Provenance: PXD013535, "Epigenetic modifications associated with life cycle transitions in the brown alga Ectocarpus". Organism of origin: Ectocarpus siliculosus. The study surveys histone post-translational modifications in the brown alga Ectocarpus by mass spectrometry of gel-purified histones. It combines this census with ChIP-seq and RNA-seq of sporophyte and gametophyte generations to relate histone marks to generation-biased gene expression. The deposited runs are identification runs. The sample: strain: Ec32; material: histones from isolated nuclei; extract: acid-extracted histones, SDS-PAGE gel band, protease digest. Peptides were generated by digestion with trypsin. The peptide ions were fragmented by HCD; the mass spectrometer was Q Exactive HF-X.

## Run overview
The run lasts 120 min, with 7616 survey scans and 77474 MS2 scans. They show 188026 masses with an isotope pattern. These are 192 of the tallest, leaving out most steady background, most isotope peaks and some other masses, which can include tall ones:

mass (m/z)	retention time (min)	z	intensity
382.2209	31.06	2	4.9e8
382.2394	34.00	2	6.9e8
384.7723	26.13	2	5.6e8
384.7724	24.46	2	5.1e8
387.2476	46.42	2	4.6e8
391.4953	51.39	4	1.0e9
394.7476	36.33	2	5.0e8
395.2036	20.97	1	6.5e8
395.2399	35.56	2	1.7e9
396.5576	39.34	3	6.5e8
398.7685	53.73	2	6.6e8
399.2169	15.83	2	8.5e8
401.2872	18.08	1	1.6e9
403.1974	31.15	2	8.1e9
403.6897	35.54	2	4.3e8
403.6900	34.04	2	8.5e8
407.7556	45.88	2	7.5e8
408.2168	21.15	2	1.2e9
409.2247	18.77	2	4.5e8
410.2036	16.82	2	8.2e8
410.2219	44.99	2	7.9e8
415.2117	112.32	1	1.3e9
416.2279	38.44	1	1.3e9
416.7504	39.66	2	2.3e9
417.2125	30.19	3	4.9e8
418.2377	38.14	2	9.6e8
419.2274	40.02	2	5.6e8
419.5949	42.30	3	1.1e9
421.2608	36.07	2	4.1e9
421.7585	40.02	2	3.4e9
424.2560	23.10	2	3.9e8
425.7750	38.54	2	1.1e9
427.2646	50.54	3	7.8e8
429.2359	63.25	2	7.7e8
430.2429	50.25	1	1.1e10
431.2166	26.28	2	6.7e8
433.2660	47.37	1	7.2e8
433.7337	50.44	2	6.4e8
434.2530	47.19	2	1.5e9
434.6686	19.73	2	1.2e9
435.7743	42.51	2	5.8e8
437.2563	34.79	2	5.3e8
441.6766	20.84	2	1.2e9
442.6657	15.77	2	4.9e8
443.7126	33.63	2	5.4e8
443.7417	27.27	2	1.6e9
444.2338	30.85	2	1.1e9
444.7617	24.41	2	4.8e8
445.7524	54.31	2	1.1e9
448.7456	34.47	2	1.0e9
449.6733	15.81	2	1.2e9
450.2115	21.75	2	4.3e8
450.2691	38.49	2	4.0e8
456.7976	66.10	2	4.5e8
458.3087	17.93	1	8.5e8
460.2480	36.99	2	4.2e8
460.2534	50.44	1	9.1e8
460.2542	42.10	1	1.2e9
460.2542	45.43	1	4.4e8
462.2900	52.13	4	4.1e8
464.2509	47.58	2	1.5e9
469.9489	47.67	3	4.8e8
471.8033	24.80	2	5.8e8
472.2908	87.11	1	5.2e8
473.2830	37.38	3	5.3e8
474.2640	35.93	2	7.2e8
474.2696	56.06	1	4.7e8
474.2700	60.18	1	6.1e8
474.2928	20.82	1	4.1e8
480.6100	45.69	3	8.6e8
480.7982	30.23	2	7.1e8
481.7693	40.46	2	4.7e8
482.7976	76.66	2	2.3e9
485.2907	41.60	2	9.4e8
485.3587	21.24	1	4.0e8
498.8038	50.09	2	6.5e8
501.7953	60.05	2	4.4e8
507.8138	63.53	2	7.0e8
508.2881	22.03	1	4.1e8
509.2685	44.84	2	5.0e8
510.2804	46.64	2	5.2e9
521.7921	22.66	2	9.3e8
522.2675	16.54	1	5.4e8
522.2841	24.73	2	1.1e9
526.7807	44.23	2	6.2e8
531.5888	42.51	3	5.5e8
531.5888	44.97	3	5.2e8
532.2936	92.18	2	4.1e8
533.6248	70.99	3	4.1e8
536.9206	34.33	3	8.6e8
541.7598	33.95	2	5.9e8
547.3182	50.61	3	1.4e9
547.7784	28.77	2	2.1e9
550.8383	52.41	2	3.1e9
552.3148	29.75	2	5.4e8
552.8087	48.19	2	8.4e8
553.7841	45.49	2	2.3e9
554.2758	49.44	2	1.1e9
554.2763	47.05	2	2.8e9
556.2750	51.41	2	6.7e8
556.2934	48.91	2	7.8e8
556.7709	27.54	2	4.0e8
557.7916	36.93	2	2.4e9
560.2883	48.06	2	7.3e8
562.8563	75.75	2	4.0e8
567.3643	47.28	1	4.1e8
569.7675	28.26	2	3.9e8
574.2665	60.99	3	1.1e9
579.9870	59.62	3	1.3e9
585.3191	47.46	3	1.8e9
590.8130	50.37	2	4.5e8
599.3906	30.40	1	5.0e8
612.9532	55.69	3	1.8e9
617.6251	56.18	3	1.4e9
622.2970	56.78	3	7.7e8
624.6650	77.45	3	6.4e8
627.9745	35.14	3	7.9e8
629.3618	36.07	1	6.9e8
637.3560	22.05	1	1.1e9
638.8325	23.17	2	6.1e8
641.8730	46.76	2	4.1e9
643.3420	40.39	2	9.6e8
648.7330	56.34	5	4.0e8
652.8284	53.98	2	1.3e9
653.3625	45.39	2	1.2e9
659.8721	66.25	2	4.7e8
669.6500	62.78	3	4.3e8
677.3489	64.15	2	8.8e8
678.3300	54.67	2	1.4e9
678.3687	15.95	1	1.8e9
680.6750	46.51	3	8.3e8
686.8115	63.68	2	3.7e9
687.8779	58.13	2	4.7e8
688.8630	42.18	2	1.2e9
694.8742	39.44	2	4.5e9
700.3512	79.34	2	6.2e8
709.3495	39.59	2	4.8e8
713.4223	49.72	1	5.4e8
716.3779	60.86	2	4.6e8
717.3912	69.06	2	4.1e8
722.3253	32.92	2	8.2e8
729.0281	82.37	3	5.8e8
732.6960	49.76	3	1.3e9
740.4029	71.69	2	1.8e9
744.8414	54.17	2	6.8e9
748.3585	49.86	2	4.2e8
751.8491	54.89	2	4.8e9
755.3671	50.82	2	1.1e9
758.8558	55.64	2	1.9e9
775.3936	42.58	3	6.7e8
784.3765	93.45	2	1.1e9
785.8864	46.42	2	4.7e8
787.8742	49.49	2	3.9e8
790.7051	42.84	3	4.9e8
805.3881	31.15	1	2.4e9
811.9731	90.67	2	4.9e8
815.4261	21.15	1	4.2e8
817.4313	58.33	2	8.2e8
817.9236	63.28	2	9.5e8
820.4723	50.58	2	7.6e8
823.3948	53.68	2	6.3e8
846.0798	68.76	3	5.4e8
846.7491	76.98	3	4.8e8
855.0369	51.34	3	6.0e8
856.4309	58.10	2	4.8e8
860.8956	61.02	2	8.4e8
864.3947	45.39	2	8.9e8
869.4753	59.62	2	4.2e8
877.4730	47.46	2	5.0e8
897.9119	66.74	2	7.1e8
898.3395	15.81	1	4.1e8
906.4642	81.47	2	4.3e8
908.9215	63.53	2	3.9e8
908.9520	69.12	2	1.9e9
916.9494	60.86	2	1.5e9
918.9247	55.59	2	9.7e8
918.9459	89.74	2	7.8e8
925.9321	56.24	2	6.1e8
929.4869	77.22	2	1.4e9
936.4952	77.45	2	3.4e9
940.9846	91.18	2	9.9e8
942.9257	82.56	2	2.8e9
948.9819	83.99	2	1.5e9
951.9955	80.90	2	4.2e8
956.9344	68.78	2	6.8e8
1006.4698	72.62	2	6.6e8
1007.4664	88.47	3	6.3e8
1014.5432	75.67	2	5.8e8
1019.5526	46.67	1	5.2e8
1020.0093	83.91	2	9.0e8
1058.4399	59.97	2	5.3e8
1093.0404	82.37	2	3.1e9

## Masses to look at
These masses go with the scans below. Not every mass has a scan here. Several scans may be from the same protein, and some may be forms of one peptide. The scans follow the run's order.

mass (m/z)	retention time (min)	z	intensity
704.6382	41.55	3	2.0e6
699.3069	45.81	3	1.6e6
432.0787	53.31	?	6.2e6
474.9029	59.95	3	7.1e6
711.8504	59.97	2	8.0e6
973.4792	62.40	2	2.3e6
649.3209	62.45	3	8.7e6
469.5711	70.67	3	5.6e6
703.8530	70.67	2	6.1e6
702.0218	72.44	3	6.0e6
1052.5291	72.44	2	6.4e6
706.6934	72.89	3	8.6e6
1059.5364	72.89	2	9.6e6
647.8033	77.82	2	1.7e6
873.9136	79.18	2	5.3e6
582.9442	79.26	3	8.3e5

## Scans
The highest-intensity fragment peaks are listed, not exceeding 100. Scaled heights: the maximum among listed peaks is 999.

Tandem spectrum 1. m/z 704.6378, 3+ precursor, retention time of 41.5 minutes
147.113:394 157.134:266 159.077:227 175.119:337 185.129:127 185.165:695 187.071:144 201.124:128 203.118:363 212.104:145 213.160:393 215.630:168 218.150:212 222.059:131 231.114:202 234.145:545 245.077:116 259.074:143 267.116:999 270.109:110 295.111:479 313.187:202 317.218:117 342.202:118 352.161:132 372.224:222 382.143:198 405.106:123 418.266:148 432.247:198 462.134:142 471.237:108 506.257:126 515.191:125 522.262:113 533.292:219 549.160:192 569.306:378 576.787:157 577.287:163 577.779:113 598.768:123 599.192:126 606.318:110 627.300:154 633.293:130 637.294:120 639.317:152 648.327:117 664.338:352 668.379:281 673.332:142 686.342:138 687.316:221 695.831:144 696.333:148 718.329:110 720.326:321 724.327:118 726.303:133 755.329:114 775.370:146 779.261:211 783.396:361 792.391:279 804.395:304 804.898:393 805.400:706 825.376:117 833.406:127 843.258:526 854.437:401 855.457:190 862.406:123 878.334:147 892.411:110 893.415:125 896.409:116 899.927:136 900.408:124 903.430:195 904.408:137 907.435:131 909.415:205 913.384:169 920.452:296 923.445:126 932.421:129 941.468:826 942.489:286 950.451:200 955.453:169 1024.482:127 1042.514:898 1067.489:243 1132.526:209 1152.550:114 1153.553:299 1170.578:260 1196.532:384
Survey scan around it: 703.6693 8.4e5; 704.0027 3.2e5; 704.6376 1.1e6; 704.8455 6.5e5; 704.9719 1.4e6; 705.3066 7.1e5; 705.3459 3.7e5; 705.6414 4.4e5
Leading candidate: M[Oxidation]FSGC[Carbamidomethyl]EDVQTSADVHDVAK
Assignment confidence: 99%
Peak identities: y_1 = 147.113 | y_2-NH3 = 201.124 | y_2 = 218.150 | b_2-CH4SO = 231.114 | a_2 = 267.116 | b_2 = 295.111 | y_3 = 317.218 | int. DVH = 352.161 | b_3 = 382.143 | int. C[Carbamidomethyl]ED = 405.106 | y_4 = 432.247 | y_9²⁺ = 471.237 | y_5 = 569.306 | y_11-H2O²⁺ = 576.787 | y_11-H2O²⁺ isotope = 577.287 | b_5 = 599.192 | y_6 = 668.379 | b_7-CH4SO = 779.261 | y_7 = 783.396 | b_7 = 843.258 | y_8 = 854.437 | b_8-CH4SO = 878.334 | y_17-H2O²⁺ = 900.408 | y_9-H2O = 923.445 | y_9 = 941.468 | y_10 = 1042.514 | y_11-H2O = 1152.550 | y_11-NH3 = 1153.553 | y_11 = 1170.578

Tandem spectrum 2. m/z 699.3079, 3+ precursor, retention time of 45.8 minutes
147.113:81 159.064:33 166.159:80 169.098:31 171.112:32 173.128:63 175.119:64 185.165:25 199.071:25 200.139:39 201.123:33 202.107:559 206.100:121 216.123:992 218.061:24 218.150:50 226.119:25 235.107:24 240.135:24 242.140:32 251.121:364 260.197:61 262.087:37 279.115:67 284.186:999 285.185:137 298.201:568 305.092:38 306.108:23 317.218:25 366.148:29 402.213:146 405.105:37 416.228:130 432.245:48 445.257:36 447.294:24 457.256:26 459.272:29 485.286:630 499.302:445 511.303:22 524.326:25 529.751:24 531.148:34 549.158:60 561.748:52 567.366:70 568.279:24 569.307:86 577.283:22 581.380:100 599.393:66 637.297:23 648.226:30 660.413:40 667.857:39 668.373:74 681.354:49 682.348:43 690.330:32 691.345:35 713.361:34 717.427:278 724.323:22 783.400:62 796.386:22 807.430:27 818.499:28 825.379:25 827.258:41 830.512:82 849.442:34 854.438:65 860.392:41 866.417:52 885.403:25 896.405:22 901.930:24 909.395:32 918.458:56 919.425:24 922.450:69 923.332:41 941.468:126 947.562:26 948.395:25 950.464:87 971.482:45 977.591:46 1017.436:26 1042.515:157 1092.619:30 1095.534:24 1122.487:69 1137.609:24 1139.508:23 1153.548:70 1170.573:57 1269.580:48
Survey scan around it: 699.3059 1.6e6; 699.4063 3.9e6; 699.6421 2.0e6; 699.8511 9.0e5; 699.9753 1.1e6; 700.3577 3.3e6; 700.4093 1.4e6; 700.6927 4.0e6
Relative to scan 1, the neutral mass is about 15.99 Da lighter. The peaks in common include that scan's y_4, y_5, y_6, y_7, y_8, y_9, y_10 and y_11. Shifted by that mass: scan 1's b_2 to 279.115, b_3 to 366.148.
Leading candidate: MFSGC[Carbamidomethyl]EDVQTSADVHDVAK
Assignment confidence: 99%
Peak identities: y_1 = 147.113 | y_2-H2O = 200.139 | y_2-NH3 = 201.123 | y_2 = 218.150 | a_2 = 251.121 | b_2 = 279.115 | y_3 = 317.218 | b_3 = 366.148 | y_4 = 432.245 | y_5 = 569.307 | y_11-NH3²⁺ = 577.283 | y_6 = 668.373 | y_7 = 783.400 | y_8 = 854.438 | y_17²⁺ = 909.395 | y_9 = 941.468 | y_10 = 1042.515 | y_11-NH3 = 1153.548 | y_11 = 1170.573

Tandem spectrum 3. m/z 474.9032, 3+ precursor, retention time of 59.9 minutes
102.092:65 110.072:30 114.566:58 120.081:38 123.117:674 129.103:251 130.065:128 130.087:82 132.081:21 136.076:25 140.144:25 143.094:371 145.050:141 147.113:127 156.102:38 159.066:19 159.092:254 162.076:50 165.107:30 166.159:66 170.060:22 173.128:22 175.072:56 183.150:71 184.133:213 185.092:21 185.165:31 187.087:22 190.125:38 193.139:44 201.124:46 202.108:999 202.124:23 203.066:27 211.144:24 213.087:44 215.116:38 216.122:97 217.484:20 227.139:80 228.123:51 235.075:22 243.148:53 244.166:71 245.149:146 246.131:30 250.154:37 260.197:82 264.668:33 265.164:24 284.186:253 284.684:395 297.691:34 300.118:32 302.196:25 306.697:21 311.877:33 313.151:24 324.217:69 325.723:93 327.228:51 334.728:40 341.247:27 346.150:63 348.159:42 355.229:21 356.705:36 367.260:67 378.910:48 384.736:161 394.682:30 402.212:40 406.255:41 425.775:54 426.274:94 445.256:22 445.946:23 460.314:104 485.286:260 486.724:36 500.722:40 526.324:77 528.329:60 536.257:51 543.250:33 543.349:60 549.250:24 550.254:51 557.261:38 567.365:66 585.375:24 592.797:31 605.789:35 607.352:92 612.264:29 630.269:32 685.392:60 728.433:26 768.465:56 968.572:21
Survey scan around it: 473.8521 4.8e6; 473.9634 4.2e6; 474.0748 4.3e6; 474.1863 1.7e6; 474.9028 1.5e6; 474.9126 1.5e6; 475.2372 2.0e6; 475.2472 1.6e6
Leading candidate: DSKPDSWM[Oxidation]SLLK
Assignment confidence: 90%
Peak identities: y_1-H2O = 129.103 | y_1-NH3 = 130.087 | y_1 = 147.113 | W immonium = 159.092 | a_2 = 175.072 | b_2 = 203.066 | y_2 = 260.197 | b_3-H2O = 313.151 | y_4 = 460.314 | y_5-CH4SO = 543.349 | y_5 = 607.352 | b_6-H2O = 612.264 | b_6 = 630.269

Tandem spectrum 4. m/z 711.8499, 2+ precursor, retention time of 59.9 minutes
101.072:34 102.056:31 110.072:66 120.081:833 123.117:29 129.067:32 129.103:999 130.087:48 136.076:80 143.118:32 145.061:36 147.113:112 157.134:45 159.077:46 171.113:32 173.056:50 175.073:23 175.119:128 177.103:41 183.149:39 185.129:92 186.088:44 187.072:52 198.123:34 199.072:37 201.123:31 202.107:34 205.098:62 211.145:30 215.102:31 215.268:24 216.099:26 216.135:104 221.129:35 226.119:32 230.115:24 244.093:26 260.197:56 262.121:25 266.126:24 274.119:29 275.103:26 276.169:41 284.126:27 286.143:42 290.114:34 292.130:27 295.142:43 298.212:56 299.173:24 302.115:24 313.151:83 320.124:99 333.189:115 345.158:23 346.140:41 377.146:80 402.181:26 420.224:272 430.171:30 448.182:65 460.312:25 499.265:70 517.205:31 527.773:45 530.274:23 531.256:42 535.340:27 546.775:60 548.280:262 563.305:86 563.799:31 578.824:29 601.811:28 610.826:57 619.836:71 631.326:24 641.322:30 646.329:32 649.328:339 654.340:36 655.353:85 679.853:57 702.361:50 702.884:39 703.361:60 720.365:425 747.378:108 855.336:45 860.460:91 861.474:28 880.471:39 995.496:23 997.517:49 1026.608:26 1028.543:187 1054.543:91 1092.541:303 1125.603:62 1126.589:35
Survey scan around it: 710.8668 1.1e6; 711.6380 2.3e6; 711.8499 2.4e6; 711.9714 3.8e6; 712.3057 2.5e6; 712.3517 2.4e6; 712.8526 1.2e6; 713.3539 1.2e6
The same neutral mass as scan 3, at another charge and at about the same time. The peaks in common include scan 3's y_1, y_2 and y_4.
Leading candidate: DSKPDSWM[Oxidation]SLLK
Assignment confidence: 90%
Peak identities: y_1-H2O = 129.103 | y_1-NH3 = 130.087 | y_1 = 147.113 | a_2 = 175.073 | y_2 = 260.197 | b_3-H2O = 313.151 | y_4 = 460.312 | b_9-NH3²⁺ = 517.205 | y_9²⁺ = 546.775 | y_10-CH4SO²⁺ = 578.824 | y_10-H2O²⁺ = 601.811 | y_10²⁺ = 610.826 | y_11²⁺ = 654.340 | prec-CH4SO²⁺ = 679.853 | y_7 = 880.471 | y_8 = 995.496 | y_9-CH4SO = 1028.543 | y_9 = 1092.541

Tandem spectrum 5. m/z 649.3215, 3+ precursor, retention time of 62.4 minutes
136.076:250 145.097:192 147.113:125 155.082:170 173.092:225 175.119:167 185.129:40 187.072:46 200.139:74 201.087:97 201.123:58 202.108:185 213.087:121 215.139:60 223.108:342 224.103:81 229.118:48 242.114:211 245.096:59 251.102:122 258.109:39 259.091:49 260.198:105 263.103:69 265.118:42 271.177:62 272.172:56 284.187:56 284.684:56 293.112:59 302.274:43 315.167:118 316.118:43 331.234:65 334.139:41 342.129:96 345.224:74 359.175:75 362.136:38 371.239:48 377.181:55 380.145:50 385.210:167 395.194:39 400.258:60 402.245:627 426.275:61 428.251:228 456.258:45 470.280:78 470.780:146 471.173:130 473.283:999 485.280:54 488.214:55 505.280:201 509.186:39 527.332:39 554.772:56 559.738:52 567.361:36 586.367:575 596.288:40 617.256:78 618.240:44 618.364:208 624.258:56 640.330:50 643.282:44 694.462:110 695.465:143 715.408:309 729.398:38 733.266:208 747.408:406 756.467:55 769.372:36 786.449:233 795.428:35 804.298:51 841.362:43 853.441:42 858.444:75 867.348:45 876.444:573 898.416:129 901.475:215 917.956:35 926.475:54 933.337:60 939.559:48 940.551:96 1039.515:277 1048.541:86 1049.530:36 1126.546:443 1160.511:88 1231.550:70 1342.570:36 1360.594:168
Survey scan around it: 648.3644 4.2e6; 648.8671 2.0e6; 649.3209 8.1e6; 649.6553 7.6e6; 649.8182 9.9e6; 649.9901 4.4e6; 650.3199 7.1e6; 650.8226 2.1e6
Leading candidate: AKDIPDEEFDAEIAGGIR
Assignment confidence: 99%
Peak identities: y_1 = 175.119 | b_2 = 200.139 | y_2-NH3 = 271.177 | b_3 = 315.167 | int. FDA = 334.139 | int. PDE = 342.129 | y_3 = 345.224 | y_8-NH3²⁺ = 385.210 | a_4 = 400.258 | y_4 = 402.245 | b_4 = 428.251 | y_5-NH3 = 456.258 | int. PDEE = 471.173 | y_5 = 473.283 | y_6 = 586.367 | int. PDEEF = 618.240 | b_6 = 640.330 | y_7 = 715.408 | int. PDEEFD = 733.266 | b_7 = 769.372 | y_8 = 786.449 | b_8 = 898.416 | y_9 = 901.475 | y_10 = 1048.541 | b_10 = 1160.511 | b_11 = 1231.550 | b_12-H2O = 1342.570 | b_12 = 1360.594

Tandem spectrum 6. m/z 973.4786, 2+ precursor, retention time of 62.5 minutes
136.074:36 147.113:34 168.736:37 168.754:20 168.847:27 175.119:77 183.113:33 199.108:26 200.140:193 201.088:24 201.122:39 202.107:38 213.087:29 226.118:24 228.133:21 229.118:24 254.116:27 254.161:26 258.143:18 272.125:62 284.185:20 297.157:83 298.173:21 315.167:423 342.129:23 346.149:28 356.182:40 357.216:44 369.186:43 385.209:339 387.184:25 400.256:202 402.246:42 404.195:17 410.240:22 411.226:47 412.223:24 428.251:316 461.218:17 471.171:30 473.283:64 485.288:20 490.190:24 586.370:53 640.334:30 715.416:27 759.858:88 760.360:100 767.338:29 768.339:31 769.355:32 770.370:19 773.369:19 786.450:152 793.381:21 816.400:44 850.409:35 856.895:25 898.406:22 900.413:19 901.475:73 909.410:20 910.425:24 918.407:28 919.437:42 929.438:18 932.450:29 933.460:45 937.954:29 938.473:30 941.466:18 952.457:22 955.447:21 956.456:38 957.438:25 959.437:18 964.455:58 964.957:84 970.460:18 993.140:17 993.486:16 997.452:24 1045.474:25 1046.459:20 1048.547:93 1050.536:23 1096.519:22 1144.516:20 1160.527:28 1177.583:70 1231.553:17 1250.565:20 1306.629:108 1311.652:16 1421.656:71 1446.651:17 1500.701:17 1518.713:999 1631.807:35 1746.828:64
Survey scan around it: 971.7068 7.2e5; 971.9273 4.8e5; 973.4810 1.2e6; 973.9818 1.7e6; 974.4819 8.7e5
Same neutral mass as scan 5, at another charge and at about the same time. The peaks in common include that scan's y_1, y_4, y_5, y_6, y_7, y_8, y_9 and y_10.
Leading candidate: AKDIPDEEFDAEIAGGIR
Assignment confidence: 99%
Peak identities: y_1 = 175.119 | b_2-NH3 = 183.113 | b_2 = 200.140 | int. AE = 201.088 | int. DI-CO = 201.122 | int. PD = 213.087 | int. GGI = 228.133 | int. DI = 229.118 | b_3-H2O = 297.157 | b_3 = 315.167 | int. PDE = 342.129 | int. KDI = 357.216 | int. AEIA = 385.209 | a_4 = 400.256 | y_4 = 402.246 | b_4-H2O = 410.240 | b_4-NH3 = 411.226 | b_4 = 428.251 | int. PDEE = 471.171 | y_5 = 473.283 | y_6 = 586.370 | b_6 = 640.334 | y_7 = 715.416 | y_14²⁺ = 759.858 | y_14²⁺ isotope = 760.360 | y_8 = 786.450 | y_15²⁺ = 816.400 | b_8 = 898.406 | y_9 = 901.475 | y_17-NH3²⁺ = 929.438 | y_17²⁺ = 937.954 | prec-NH3²⁺ = 964.957 | b_9 = 1045.474 | y_10 = 1048.547 | b_10 = 1160.527 | y_11 = 1177.583 | b_11 = 1231.553 | y_12 = 1306.629 | y_13 = 1421.656 | y_14-H2O = 1500.701 | y_14 = 1518.713 | y_15 = 1631.807 | y_16 = 1746.828

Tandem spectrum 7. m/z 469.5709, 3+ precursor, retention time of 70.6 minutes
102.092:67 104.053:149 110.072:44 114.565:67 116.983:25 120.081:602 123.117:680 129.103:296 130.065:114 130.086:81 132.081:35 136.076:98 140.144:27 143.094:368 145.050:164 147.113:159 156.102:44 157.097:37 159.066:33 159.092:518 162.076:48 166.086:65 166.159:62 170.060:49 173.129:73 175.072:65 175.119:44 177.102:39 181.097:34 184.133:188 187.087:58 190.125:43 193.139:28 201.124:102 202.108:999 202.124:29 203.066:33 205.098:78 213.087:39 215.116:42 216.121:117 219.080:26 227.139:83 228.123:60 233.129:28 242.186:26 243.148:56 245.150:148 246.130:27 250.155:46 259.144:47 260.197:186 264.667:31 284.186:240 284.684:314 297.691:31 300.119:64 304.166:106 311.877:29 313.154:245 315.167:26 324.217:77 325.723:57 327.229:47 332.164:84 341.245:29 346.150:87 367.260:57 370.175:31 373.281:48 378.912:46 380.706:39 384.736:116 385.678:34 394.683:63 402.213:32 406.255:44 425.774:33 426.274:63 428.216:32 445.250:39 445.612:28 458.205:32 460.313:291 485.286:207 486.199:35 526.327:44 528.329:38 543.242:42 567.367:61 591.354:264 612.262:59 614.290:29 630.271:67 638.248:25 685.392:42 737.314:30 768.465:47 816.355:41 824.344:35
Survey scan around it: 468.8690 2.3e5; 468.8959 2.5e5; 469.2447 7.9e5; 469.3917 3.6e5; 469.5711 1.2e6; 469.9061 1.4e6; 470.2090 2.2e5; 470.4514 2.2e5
Against scan 4, this peptide measures about 15.99 Da lighter. Shared peaks include that scan's y_1, y_2 and y_4.
Leading candidate: DSKPDSWMSLLK
Assignment confidence: 99%
Peak identities: M immonium = 104.053 | y_1-H2O = 129.103 | y_1-NH3 = 130.086 | y_1 = 147.113 | W immonium = 159.092 | b_3²⁺ = 166.086 | a_2 = 175.072 | b_2 = 203.066 | y_2-H2O = 242.186 | y_2 = 260.197 | int. PDS = 300.119 | b_3-H2O = 313.154 | int. MSL = 332.164 | y_3 = 373.281 | y_6-NH3²⁺ = 380.706 | b_4 = 428.216 | int. MSLL = 445.250 | y_4 = 460.313 | int. PDSW = 486.199 | b_5 = 543.242 | y_5 = 591.354 | b_6-H2O = 612.262 | b_6 = 630.271 | b_7 = 816.355

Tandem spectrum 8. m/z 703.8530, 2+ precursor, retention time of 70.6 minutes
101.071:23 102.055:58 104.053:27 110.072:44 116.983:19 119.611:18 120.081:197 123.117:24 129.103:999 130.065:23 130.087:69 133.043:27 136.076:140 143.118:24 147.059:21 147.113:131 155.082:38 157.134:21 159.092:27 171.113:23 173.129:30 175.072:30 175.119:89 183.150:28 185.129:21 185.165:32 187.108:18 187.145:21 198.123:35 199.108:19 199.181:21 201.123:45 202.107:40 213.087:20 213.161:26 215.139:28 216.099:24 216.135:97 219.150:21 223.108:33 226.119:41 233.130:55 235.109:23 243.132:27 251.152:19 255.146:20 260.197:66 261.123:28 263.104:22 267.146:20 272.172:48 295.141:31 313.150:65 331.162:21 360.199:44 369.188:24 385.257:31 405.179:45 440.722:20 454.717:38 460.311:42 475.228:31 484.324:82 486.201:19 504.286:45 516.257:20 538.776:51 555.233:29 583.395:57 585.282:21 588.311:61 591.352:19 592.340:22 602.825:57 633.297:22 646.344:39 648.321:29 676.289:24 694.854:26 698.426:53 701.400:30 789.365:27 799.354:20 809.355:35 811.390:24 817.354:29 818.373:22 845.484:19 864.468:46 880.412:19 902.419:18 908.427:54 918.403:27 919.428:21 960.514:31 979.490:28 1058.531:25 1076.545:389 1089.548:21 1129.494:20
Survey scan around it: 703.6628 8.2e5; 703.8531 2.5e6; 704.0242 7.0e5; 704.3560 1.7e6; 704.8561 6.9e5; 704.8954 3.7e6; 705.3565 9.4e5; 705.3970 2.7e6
Same neutral mass as scan 7, at another charge and at about the same time. The peaks in common include scan 7's y_1, y_2, y_4 and y_5.
Leading candidate: DSKPDSWMSLLK
Assignment confidence: 99%
Peak identities: M immonium = 104.053 | y_1-H2O = 129.103 | y_1-NH3 = 130.087 | y_1 = 147.113 | W immonium = 159.092 | a_2 = 175.072 | y_2 = 260.197 | b_3-H2O = 313.150 | b_3 = 331.162 | y_4 = 460.311 | int. PDSW = 486.201 | y_9²⁺ = 538.776 | y_5 = 591.352 | y_10²⁺ = 602.825 | y_11²⁺ = 646.344 | prec-H2O²⁺ = 694.854 | y_7 = 864.468 | y_8 = 979.490 | y_9-H2O = 1058.531 | y_9 = 1076.545 | b_10-H2O = 1129.494

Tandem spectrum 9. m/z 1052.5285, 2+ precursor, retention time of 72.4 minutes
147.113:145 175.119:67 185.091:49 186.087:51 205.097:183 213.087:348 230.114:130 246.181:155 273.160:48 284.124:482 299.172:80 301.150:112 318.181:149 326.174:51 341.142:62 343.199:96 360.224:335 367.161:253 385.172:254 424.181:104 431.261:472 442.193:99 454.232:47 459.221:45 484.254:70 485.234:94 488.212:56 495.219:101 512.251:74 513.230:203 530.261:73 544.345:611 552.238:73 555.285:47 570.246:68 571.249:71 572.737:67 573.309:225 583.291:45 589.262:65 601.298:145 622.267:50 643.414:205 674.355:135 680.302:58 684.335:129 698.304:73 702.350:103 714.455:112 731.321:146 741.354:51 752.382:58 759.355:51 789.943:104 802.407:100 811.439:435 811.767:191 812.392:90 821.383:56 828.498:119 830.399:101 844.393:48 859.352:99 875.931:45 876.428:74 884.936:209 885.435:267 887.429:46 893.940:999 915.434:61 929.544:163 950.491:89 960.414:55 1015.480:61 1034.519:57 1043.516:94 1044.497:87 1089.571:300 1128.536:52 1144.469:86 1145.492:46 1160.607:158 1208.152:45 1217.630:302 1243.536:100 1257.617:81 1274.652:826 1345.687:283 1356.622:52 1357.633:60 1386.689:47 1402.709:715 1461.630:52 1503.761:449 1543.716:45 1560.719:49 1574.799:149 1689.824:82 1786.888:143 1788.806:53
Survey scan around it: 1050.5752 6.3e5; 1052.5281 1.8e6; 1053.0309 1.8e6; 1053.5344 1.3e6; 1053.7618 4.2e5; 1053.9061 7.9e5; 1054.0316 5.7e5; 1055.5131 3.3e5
Leading candidate: FGLPDATGAGGAC[Carbamidomethyl]TNAVLANVK
Assignment confidence: 99%
Peak identities: y_1 = 147.113 | int. PD-CO = 185.091 | int. NA = 186.087 | b_2 = 205.097 | int. PD = 213.087 | int. ATG = 230.114 | y_2 = 246.181 | int. PDA = 284.124 | int. LAN = 299.172 | int. ATGA = 301.150 | b_3 = 318.181 | int. LPD = 326.174 | y_3-NH3 = 343.199 | y_3 = 360.224 | int. PDAT = 385.172 | y_4 = 431.261 | int. PDATG = 442.193 | b_5-H2O = 512.251 | int. PDATGA = 513.230 | b_5 = 530.261 | y_5 = 544.345 | b_6-H2O = 583.291 | b_6 = 601.298 | y_6 = 643.414 | a_7 = 674.355 | b_7-H2O = 684.335 | b_7 = 702.350 | y_7 = 714.455 | b_8-H2O = 741.354 | y_16²⁺ = 752.382 | a_9 = 802.407 | b_9-H2O = 812.392 | y_8 = 828.498 | b_9 = 830.399 | y_19-H2O²⁺ = 884.936 | y_19-NH3²⁺ = 885.435 | b_10 = 887.429 | y_19²⁺ = 893.940 | y_9 = 929.544 | y_20²⁺ = 950.491 | b_12 = 1015.480 | prec-H2O²⁺ = 1043.516 | y_10 = 1089.571 | y_11 = 1160.607 | y_12 = 1217.630 | y_13-NH3 = 1257.617 | y_13 = 1274.652 | y_14 = 1345.687 | y_15 = 1402.709 | b_16 = 1461.630 | y_16 = 1503.761 | b_17 = 1560.719 | y_17 = 1574.799 | y_18 = 1689.824 | y_19 = 1786.888

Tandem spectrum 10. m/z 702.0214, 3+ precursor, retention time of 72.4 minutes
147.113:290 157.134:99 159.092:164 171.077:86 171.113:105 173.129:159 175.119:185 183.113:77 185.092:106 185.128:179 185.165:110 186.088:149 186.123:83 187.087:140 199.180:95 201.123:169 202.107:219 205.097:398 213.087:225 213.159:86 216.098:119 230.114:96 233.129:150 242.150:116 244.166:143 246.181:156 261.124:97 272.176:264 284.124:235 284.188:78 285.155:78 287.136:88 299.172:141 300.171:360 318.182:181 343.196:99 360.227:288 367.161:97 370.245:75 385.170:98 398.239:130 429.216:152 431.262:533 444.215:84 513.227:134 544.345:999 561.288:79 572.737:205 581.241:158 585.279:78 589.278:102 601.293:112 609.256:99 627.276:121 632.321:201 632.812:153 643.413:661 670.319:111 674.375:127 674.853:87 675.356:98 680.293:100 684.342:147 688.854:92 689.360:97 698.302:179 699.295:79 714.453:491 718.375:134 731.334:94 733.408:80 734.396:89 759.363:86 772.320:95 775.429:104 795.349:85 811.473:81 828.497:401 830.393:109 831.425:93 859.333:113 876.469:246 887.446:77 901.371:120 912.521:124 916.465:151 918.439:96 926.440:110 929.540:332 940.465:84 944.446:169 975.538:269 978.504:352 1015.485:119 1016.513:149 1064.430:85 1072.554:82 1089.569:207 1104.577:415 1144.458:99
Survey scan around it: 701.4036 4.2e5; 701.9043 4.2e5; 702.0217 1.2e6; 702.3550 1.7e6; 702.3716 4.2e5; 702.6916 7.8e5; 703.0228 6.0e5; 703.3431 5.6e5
The same neutral mass as scan 9, at another charge and at about the same time. Shared peaks include scan 9's y_3, y_4, y_5, y_6, y_7, y_8, y_9 and y_10.
Leading candidate: FGLPDATGAGGAC[Carbamidomethyl]TNAVLANVK
Assignment confidence: 99%
Peak identities: y_1 = 147.113 | int. LA-CO = 157.134 | int. GL = 171.113 | int. PD-CO = 185.092 | int. LA = 185.128 | int. VL-CO = 185.165 | int. NA = 186.088 | b_2-H2O = 187.087 | b_2 = 205.097 | int. PD = 213.087 | int. VL = 213.159 | int. TN = 216.098 | int. ATG = 230.114 | y_2 = 246.181 | int. PDA = 284.124 | int. NAV = 285.155 | int. TNA = 287.136 | int. LAN = 299.172 | b_3-H2O = 300.171 | b_3 = 318.182 | y_3-NH3 = 343.196 | y_3 = 360.227 | int. PDAT = 385.170 | int. NAVL = 398.239 | y_4 = 431.262 | int. PDATGA = 513.227 | y_5 = 544.345 | b_6 = 601.293 | y_6 = 643.413 | b_7-H2O = 684.342 | y_7 = 714.453 | b_8 = 759.363 | y_8-NH3 = 811.473 | y_8 = 828.497 | y_9-NH3 = 912.521 | b_11-H2O = 926.440 | y_9 = 929.540 | b_11 = 944.446 | b_12 = 1015.485 | y_10-NH3 = 1072.554 | y_10 = 1089.569

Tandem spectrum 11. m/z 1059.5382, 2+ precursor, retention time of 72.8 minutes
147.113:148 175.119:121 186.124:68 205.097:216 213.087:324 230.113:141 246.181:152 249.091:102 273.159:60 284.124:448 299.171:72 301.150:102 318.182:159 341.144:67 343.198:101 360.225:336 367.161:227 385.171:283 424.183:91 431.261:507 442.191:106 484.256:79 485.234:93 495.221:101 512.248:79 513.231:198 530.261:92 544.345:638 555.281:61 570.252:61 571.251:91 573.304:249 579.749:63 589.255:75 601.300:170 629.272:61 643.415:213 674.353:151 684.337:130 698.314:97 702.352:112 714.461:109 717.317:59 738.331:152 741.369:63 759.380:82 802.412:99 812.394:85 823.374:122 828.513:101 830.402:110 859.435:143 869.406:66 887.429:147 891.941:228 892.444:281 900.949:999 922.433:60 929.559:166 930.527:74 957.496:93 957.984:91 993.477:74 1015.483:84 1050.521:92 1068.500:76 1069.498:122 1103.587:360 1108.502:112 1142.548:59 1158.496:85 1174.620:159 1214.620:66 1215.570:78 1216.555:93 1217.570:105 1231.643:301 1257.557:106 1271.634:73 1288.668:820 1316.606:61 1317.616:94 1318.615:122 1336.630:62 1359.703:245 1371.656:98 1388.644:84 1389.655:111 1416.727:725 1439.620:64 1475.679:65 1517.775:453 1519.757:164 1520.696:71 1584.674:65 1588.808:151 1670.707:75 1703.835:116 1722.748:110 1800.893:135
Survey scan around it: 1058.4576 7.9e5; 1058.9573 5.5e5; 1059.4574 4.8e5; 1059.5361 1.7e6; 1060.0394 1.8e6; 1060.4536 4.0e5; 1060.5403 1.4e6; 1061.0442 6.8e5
Relative to scan 9, the neutral mass is about 14.02 Da heavier. Recurring here: that scan's b_10, b_12, y_1, y_2, y_3, y_4, y_5 and y_6. Moved by the same mass: scan 9's y_10 to 1103.587, y_11 to 1174.620, y_12 to 1231.643, y_13 to 1288.668, y_14 to 1359.703.
Leading candidate: FGLPDATGAGGAC[Propionamide]TNAVLANVK
Assignment confidence: 70%
Peak identities: y_1 = 147.113 | b_2 = 205.097 | int. PD = 213.087 | int. ATG = 230.113 | y_2 = 246.181 | int. PDA = 284.124 | int. LAN = 299.171 | int. ATGA = 301.150 | b_3 = 318.182 | y_3-NH3 = 343.198 | y_3 = 360.225 | int. PDAT = 385.171 | y_4 = 431.261 | int. PDATG = 442.191 | b_5-H2O = 512.248 | int. PDATGA = 513.231 | b_5 = 530.261 | y_5 = 544.345 | a_6 = 573.304 | b_6 = 601.300 | y_6 = 643.415 | a_7 = 674.353 | b_7-H2O = 684.337 | b_7 = 702.352 | a_9 = 802.412 | b_9-H2O = 812.394 | b_9 = 830.402 | a_10 = 859.435 | b_10-H2O = 869.406 | b_10 = 887.429 | y_19-H2O²⁺ = 891.941 | y_19-NH3²⁺ = 892.444 | y_19²⁺ = 900.949 | y_20²⁺ = 957.496 | b_12 = 1015.483 | prec-H2O²⁺ = 1050.521 | y_10 = 1103.587 | y_11 = 1174.620 | y_12-NH3 = 1214.620 | y_12 = 1231.643 | y_13-NH3 = 1271.634 | y_13 = 1288.668 | y_14 = 1359.703 | y_15 = 1416.727 | y_16 = 1517.775 | y_17 = 1588.808 | y_18 = 1703.835 | y_19 = 1800.893

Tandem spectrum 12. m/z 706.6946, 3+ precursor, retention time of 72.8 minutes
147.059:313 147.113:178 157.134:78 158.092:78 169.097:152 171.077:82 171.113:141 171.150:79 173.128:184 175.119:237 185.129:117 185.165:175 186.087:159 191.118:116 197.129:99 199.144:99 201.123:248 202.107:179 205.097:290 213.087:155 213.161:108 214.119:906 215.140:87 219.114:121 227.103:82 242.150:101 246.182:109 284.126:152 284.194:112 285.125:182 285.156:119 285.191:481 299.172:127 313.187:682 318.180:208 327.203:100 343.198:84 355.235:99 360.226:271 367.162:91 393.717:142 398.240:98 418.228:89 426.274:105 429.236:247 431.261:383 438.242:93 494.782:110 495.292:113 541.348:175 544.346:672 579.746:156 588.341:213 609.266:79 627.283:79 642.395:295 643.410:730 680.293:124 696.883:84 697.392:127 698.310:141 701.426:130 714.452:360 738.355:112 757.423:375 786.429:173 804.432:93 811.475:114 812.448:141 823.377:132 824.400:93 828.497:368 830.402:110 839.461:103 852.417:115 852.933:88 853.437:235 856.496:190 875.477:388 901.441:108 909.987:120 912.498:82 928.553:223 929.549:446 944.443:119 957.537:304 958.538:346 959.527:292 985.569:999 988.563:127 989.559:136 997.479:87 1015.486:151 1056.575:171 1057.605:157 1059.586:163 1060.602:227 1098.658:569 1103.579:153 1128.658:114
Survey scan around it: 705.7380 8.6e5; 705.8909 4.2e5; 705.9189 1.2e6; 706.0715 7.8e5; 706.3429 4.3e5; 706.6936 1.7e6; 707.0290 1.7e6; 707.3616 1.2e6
Compared with scan 9, the neutral mass is about 14.02 Da heavier. The peaks in common include that scan's y_2, y_3, y_4, y_5, y_6, y_7, y_8 and y_9. Moved by the same mass: scan 9's y_10 to 1103.579.
Leading candidate: FGLPDATGAGGAC[Propionamide]TNAVLANVK
Assignment confidence: 75%
Peak identities: y_1 = 147.113 | int. GAG = 186.087 | b_2 = 205.097 | y_2 = 246.182 | int. PDA = 284.126 | int. NAV = 285.156 | int. LAN = 299.172 | b_3 = 318.180 | y_3-NH3 = 343.198 | int. AVLA = 355.235 | y_3 = 360.226 | int. NAVL = 398.240 | y_4 = 431.261 | y_5 = 544.346 | y_6 = 643.410 | y_7 = 714.452 | y_8-NH3 = 811.475 | y_8 = 828.497 | b_9 = 830.402 | y_18²⁺ = 852.417 | y_9-NH3 = 912.498 | y_9 = 929.549 | b_11 = 944.443 | b_12-H2O = 997.479 | b_12 = 1015.486 | y_10 = 1103.579

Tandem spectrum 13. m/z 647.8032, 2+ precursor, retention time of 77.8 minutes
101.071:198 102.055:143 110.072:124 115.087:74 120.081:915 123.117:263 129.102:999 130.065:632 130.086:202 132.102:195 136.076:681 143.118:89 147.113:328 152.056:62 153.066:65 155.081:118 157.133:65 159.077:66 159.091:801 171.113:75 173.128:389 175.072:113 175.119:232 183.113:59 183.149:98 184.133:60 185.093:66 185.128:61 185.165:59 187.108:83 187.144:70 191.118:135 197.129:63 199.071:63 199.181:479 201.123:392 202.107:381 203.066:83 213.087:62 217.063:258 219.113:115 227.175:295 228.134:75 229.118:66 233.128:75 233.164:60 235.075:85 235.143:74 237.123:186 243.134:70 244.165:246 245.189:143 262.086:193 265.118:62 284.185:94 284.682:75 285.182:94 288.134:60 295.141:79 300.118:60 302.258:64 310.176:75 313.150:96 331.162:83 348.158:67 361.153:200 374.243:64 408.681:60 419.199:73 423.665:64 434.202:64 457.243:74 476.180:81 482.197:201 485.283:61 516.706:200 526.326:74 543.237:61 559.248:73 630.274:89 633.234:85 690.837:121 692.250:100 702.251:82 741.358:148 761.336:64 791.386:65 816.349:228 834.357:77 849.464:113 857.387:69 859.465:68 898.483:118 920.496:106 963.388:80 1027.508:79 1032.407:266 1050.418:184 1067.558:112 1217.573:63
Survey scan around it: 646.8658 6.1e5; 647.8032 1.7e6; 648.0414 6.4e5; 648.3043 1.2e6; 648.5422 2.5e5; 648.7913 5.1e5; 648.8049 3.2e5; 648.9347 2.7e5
Compared with scan 3, this peptide measures about 128.10 Da lighter. Recurring here: scan 3's b_2 and b_6. Moved by the same mass: that scan's y_2 to 132.102 (y_1 here).
Leading candidate: DSKPDSWM[Oxidation]SLL
Assignment confidence: 99%
Peak identities: y_1 = 132.102 | W immonium = 159.091 | a_2 = 175.072 | b_2 = 203.066 | y_2-H2O = 227.175 | y_2 = 245.189 | b_3-H2O = 313.150 | b_3 = 331.162 | b_7²⁺ = 408.681 | b_8²⁺ = 482.197 | b_9-H2O²⁺ = 516.706 | b_5 = 543.237 | b_6 = 630.274 | b_7 = 816.349 | b_8 = 963.388 | b_9-H2O = 1032.407 | b_9 = 1050.418

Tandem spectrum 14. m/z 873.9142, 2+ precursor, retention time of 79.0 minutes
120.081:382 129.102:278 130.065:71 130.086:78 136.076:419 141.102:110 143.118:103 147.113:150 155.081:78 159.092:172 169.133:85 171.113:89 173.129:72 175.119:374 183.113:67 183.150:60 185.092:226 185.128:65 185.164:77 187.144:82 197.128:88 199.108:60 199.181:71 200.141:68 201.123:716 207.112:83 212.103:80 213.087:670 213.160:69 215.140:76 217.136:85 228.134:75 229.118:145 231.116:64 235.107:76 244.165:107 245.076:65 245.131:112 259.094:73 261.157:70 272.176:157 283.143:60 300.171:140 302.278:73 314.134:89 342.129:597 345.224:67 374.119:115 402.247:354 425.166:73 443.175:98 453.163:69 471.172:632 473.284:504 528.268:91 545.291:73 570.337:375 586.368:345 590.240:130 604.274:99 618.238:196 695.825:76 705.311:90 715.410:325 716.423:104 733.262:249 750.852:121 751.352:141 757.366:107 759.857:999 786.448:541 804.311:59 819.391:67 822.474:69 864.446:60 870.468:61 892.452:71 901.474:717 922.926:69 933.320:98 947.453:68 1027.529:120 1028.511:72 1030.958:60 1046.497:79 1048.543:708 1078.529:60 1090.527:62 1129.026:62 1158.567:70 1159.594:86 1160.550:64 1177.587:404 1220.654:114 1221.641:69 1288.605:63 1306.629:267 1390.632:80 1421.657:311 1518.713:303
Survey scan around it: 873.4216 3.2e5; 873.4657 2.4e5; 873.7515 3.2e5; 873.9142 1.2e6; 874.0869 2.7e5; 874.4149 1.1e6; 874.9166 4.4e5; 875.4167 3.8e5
Against scan 6, the neutral mass is about 199.13 Da lighter. The peaks in common include that scan's y_8, y_9, y_10, y_11, y_12, y_13, y_14 and y_14²⁺. Moved by the same mass: scan 6's b_4 to 229.118 (b_2 here).
Leading candidate: DIPDEEFDAEIAGGIR
Assignment confidence: 99%
Peak identities: F immonium = 120.081 | int. GI-CO = 143.118 | int. GI = 171.113 | y_1 = 175.119 | int. PD-CO = 185.092 | int. IA = 185.128 | a_2 = 201.123 | int. PD = 213.087 | int. GGI = 228.134 | b_2 = 229.118 | int. DE = 245.076 | int. EE = 259.094 | int. PDE = 342.129 | y_3 = 345.224 | int. DEE = 374.119 | y_4 = 402.247 | int. PDEE = 471.172 | y_5 = 473.284 | y_6 = 586.368 | int. PDEEF = 618.238 | y_7 = 715.410 | y_14-H2O²⁺ = 750.852 | y_14-NH3²⁺ = 751.352 | y_14²⁺ = 759.857 | y_8 = 786.448 | y_9 = 901.474 | y_10 = 1048.543 | y_11-NH3 = 1160.550 | y_11 = 1177.587 | y_12 = 1306.629 | y_13 = 1421.657 | y_14 = 1518.713

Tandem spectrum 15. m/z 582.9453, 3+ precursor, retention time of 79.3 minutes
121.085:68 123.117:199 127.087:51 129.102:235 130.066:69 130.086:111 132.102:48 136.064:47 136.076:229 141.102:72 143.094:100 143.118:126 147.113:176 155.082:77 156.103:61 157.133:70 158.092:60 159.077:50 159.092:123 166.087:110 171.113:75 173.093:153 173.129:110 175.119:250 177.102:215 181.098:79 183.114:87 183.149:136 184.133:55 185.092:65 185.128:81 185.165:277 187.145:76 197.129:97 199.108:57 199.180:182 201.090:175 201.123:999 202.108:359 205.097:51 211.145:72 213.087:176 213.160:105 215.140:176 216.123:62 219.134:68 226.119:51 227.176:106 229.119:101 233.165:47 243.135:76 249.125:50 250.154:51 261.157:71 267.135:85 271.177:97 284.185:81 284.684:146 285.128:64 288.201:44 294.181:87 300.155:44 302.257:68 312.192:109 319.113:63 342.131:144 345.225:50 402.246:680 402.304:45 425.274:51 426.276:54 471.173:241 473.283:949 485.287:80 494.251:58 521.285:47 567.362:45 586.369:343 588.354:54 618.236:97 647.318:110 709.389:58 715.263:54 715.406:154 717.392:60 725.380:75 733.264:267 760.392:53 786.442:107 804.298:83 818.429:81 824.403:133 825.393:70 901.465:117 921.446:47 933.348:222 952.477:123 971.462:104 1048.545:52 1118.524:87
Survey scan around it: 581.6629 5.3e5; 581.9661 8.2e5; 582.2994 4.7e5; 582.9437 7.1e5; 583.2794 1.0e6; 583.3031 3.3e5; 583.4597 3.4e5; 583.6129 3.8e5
The same neutral mass as scan 14, at another charge and at about the same time. The peaks in common include that scan's y_3, y_4, y_5, y_6, y_7, y_8, y_9 and y_10.
Leading candidate: DIPDEEFDAEIAGGIR
Assignment confidence: 99%
Peak identities: y_1-NH3 = 158.092 | y_1 = 175.119 | a_2 = 201.123 | b_2 = 229.119 | y_2-NH3 = 271.177 | y_2 = 288.201 | int. PDE = 342.131 | y_3 = 345.225 | y_4 = 402.246 | int. PDEE = 471.173 | y_5 = 473.283 | y_6 = 586.369 | y_7 = 715.406 | int. PDEEFD = 733.264 | y_8 = 786.442 | y_9 = 901.465 | y_10 = 1048.545

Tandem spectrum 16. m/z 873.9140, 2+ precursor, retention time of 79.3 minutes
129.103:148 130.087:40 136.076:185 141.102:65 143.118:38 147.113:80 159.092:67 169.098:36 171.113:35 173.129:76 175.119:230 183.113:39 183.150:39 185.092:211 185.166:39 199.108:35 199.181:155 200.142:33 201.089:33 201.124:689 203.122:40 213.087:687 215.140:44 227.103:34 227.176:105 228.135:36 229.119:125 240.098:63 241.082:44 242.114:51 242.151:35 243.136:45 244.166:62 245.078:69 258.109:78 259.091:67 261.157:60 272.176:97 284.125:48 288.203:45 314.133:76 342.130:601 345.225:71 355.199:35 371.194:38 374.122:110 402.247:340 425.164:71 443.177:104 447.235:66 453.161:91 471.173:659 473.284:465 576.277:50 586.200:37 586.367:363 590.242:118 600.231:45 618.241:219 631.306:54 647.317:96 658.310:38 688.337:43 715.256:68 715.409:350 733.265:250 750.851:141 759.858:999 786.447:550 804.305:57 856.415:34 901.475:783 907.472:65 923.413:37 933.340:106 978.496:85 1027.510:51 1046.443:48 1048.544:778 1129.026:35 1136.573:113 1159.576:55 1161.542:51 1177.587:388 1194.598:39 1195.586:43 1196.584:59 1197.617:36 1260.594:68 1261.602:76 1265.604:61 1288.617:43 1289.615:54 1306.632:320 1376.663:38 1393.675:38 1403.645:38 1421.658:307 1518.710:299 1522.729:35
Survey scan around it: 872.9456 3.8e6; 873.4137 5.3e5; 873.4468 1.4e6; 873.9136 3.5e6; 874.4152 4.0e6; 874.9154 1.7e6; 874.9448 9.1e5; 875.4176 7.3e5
The same precursor as scan 14 and at about the same time. The peaks in common include scan 14's y_8, y_9, y_10, y_11, y_12, y_13, y_14 and y_14²⁺.
Leading candidate: DIPDEEFDAEIAGGIR
Assignment confidence: 99%
Peak identities: int. GI-CO = 143.118 | int. GI = 171.113 | y_1 = 175.119 | int. PD-CO = 185.092 | int. AE = 201.089 | a_2 = 201.124 | int. PD = 213.087 | int. EI-CO = 215.140 | int. GGI = 228.135 | b_2 = 229.119 | int. EE-H2O = 241.082 | int. IAG = 242.151 | int. EI = 243.136 | int. DE = 245.078 | int. EE = 259.091 | y_2 = 288.203 | int. PDE = 342.130 | y_3 = 345.225 | int. EIAG = 371.194 | int. DEE = 374.122 | y_4 = 402.247 | int. PDEE = 471.173 | y_5 = 473.284 | y_6 = 586.367 | int. PDEEF = 618.241 | y_7 = 715.409 | int. PDEEFD = 733.265 | y_14-H2O²⁺ = 750.851 | y_14²⁺ = 759.858 | y_8 = 786.447 | y_9 = 901.475 | y_10 = 1048.544 | y_11-H2O = 1159.576 | y_11 = 1177.587 | y_12-H2O = 1288.617 | y_12-NH3 = 1289.615 | y_12 = 1306.632 | y_13-H2O = 1403.645 | y_13 = 1421.658 | y_14 = 1518.710

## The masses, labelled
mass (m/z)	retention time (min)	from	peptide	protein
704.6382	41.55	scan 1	M[Oxidation]FSGC[Carbamidomethyl]EDVQTSADVHDVAK	Metacaspase (D8LJ59)
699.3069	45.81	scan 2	MFSGC[Carbamidomethyl]EDVQTSADVHDVAK	Metacaspase (D8LJ59)
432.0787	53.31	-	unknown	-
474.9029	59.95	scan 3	DSKPDSWM[Oxidation]SLLK	Metacaspase (D8LJ59)
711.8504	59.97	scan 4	DSKPDSWM[Oxidation]SLLK	Metacaspase (D8LJ59)
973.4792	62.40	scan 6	AKDIPDEEFDAEIAGGIR	Metacaspase (D8LJ59)
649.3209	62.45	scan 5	AKDIPDEEFDAEIAGGIR	Metacaspase (D8LJ59)
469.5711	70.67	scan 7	DSKPDSWMSLLK	Metacaspase (D8LJ59)
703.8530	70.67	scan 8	DSKPDSWMSLLK	Metacaspase (D8LJ59)
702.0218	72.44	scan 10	FGLPDATGAGGAC[Carbamidomethyl]TNAVLANVK	Metacaspase (D8LJ59)
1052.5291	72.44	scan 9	FGLPDATGAGGAC[Carbamidomethyl]TNAVLANVK	Metacaspase (D8LJ59)
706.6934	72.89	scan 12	FGLPDATGAGGAC[Propionamide]TNAVLANVK (uncertain)	Metacaspase (D8LJ59), if the peptide is right
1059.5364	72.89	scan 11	FGLPDATGAGGAC[Propionamide]TNAVLANVK (uncertain)	Metacaspase (D8LJ59), if the peptide is right
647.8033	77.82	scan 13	DSKPDSWM[Oxidation]SLL	Metacaspase (D8LJ59)
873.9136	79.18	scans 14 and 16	DIPDEEFDAEIAGGIR	Metacaspase (D8LJ59)
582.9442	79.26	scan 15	DIPDEEFDAEIAGGIR	Metacaspase (D8LJ59)

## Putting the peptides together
- Scans 1, 2, 3, 4, 5, 6, 7, 8, 9, 10, 13, 14, 15 and 16: 6 peptides of Metacaspase (Esi_0024_0077, D8LJ59). These scans cover residues 52-69 and 74-126 of its 354 residues. Scans 11 and 12 may belong here too.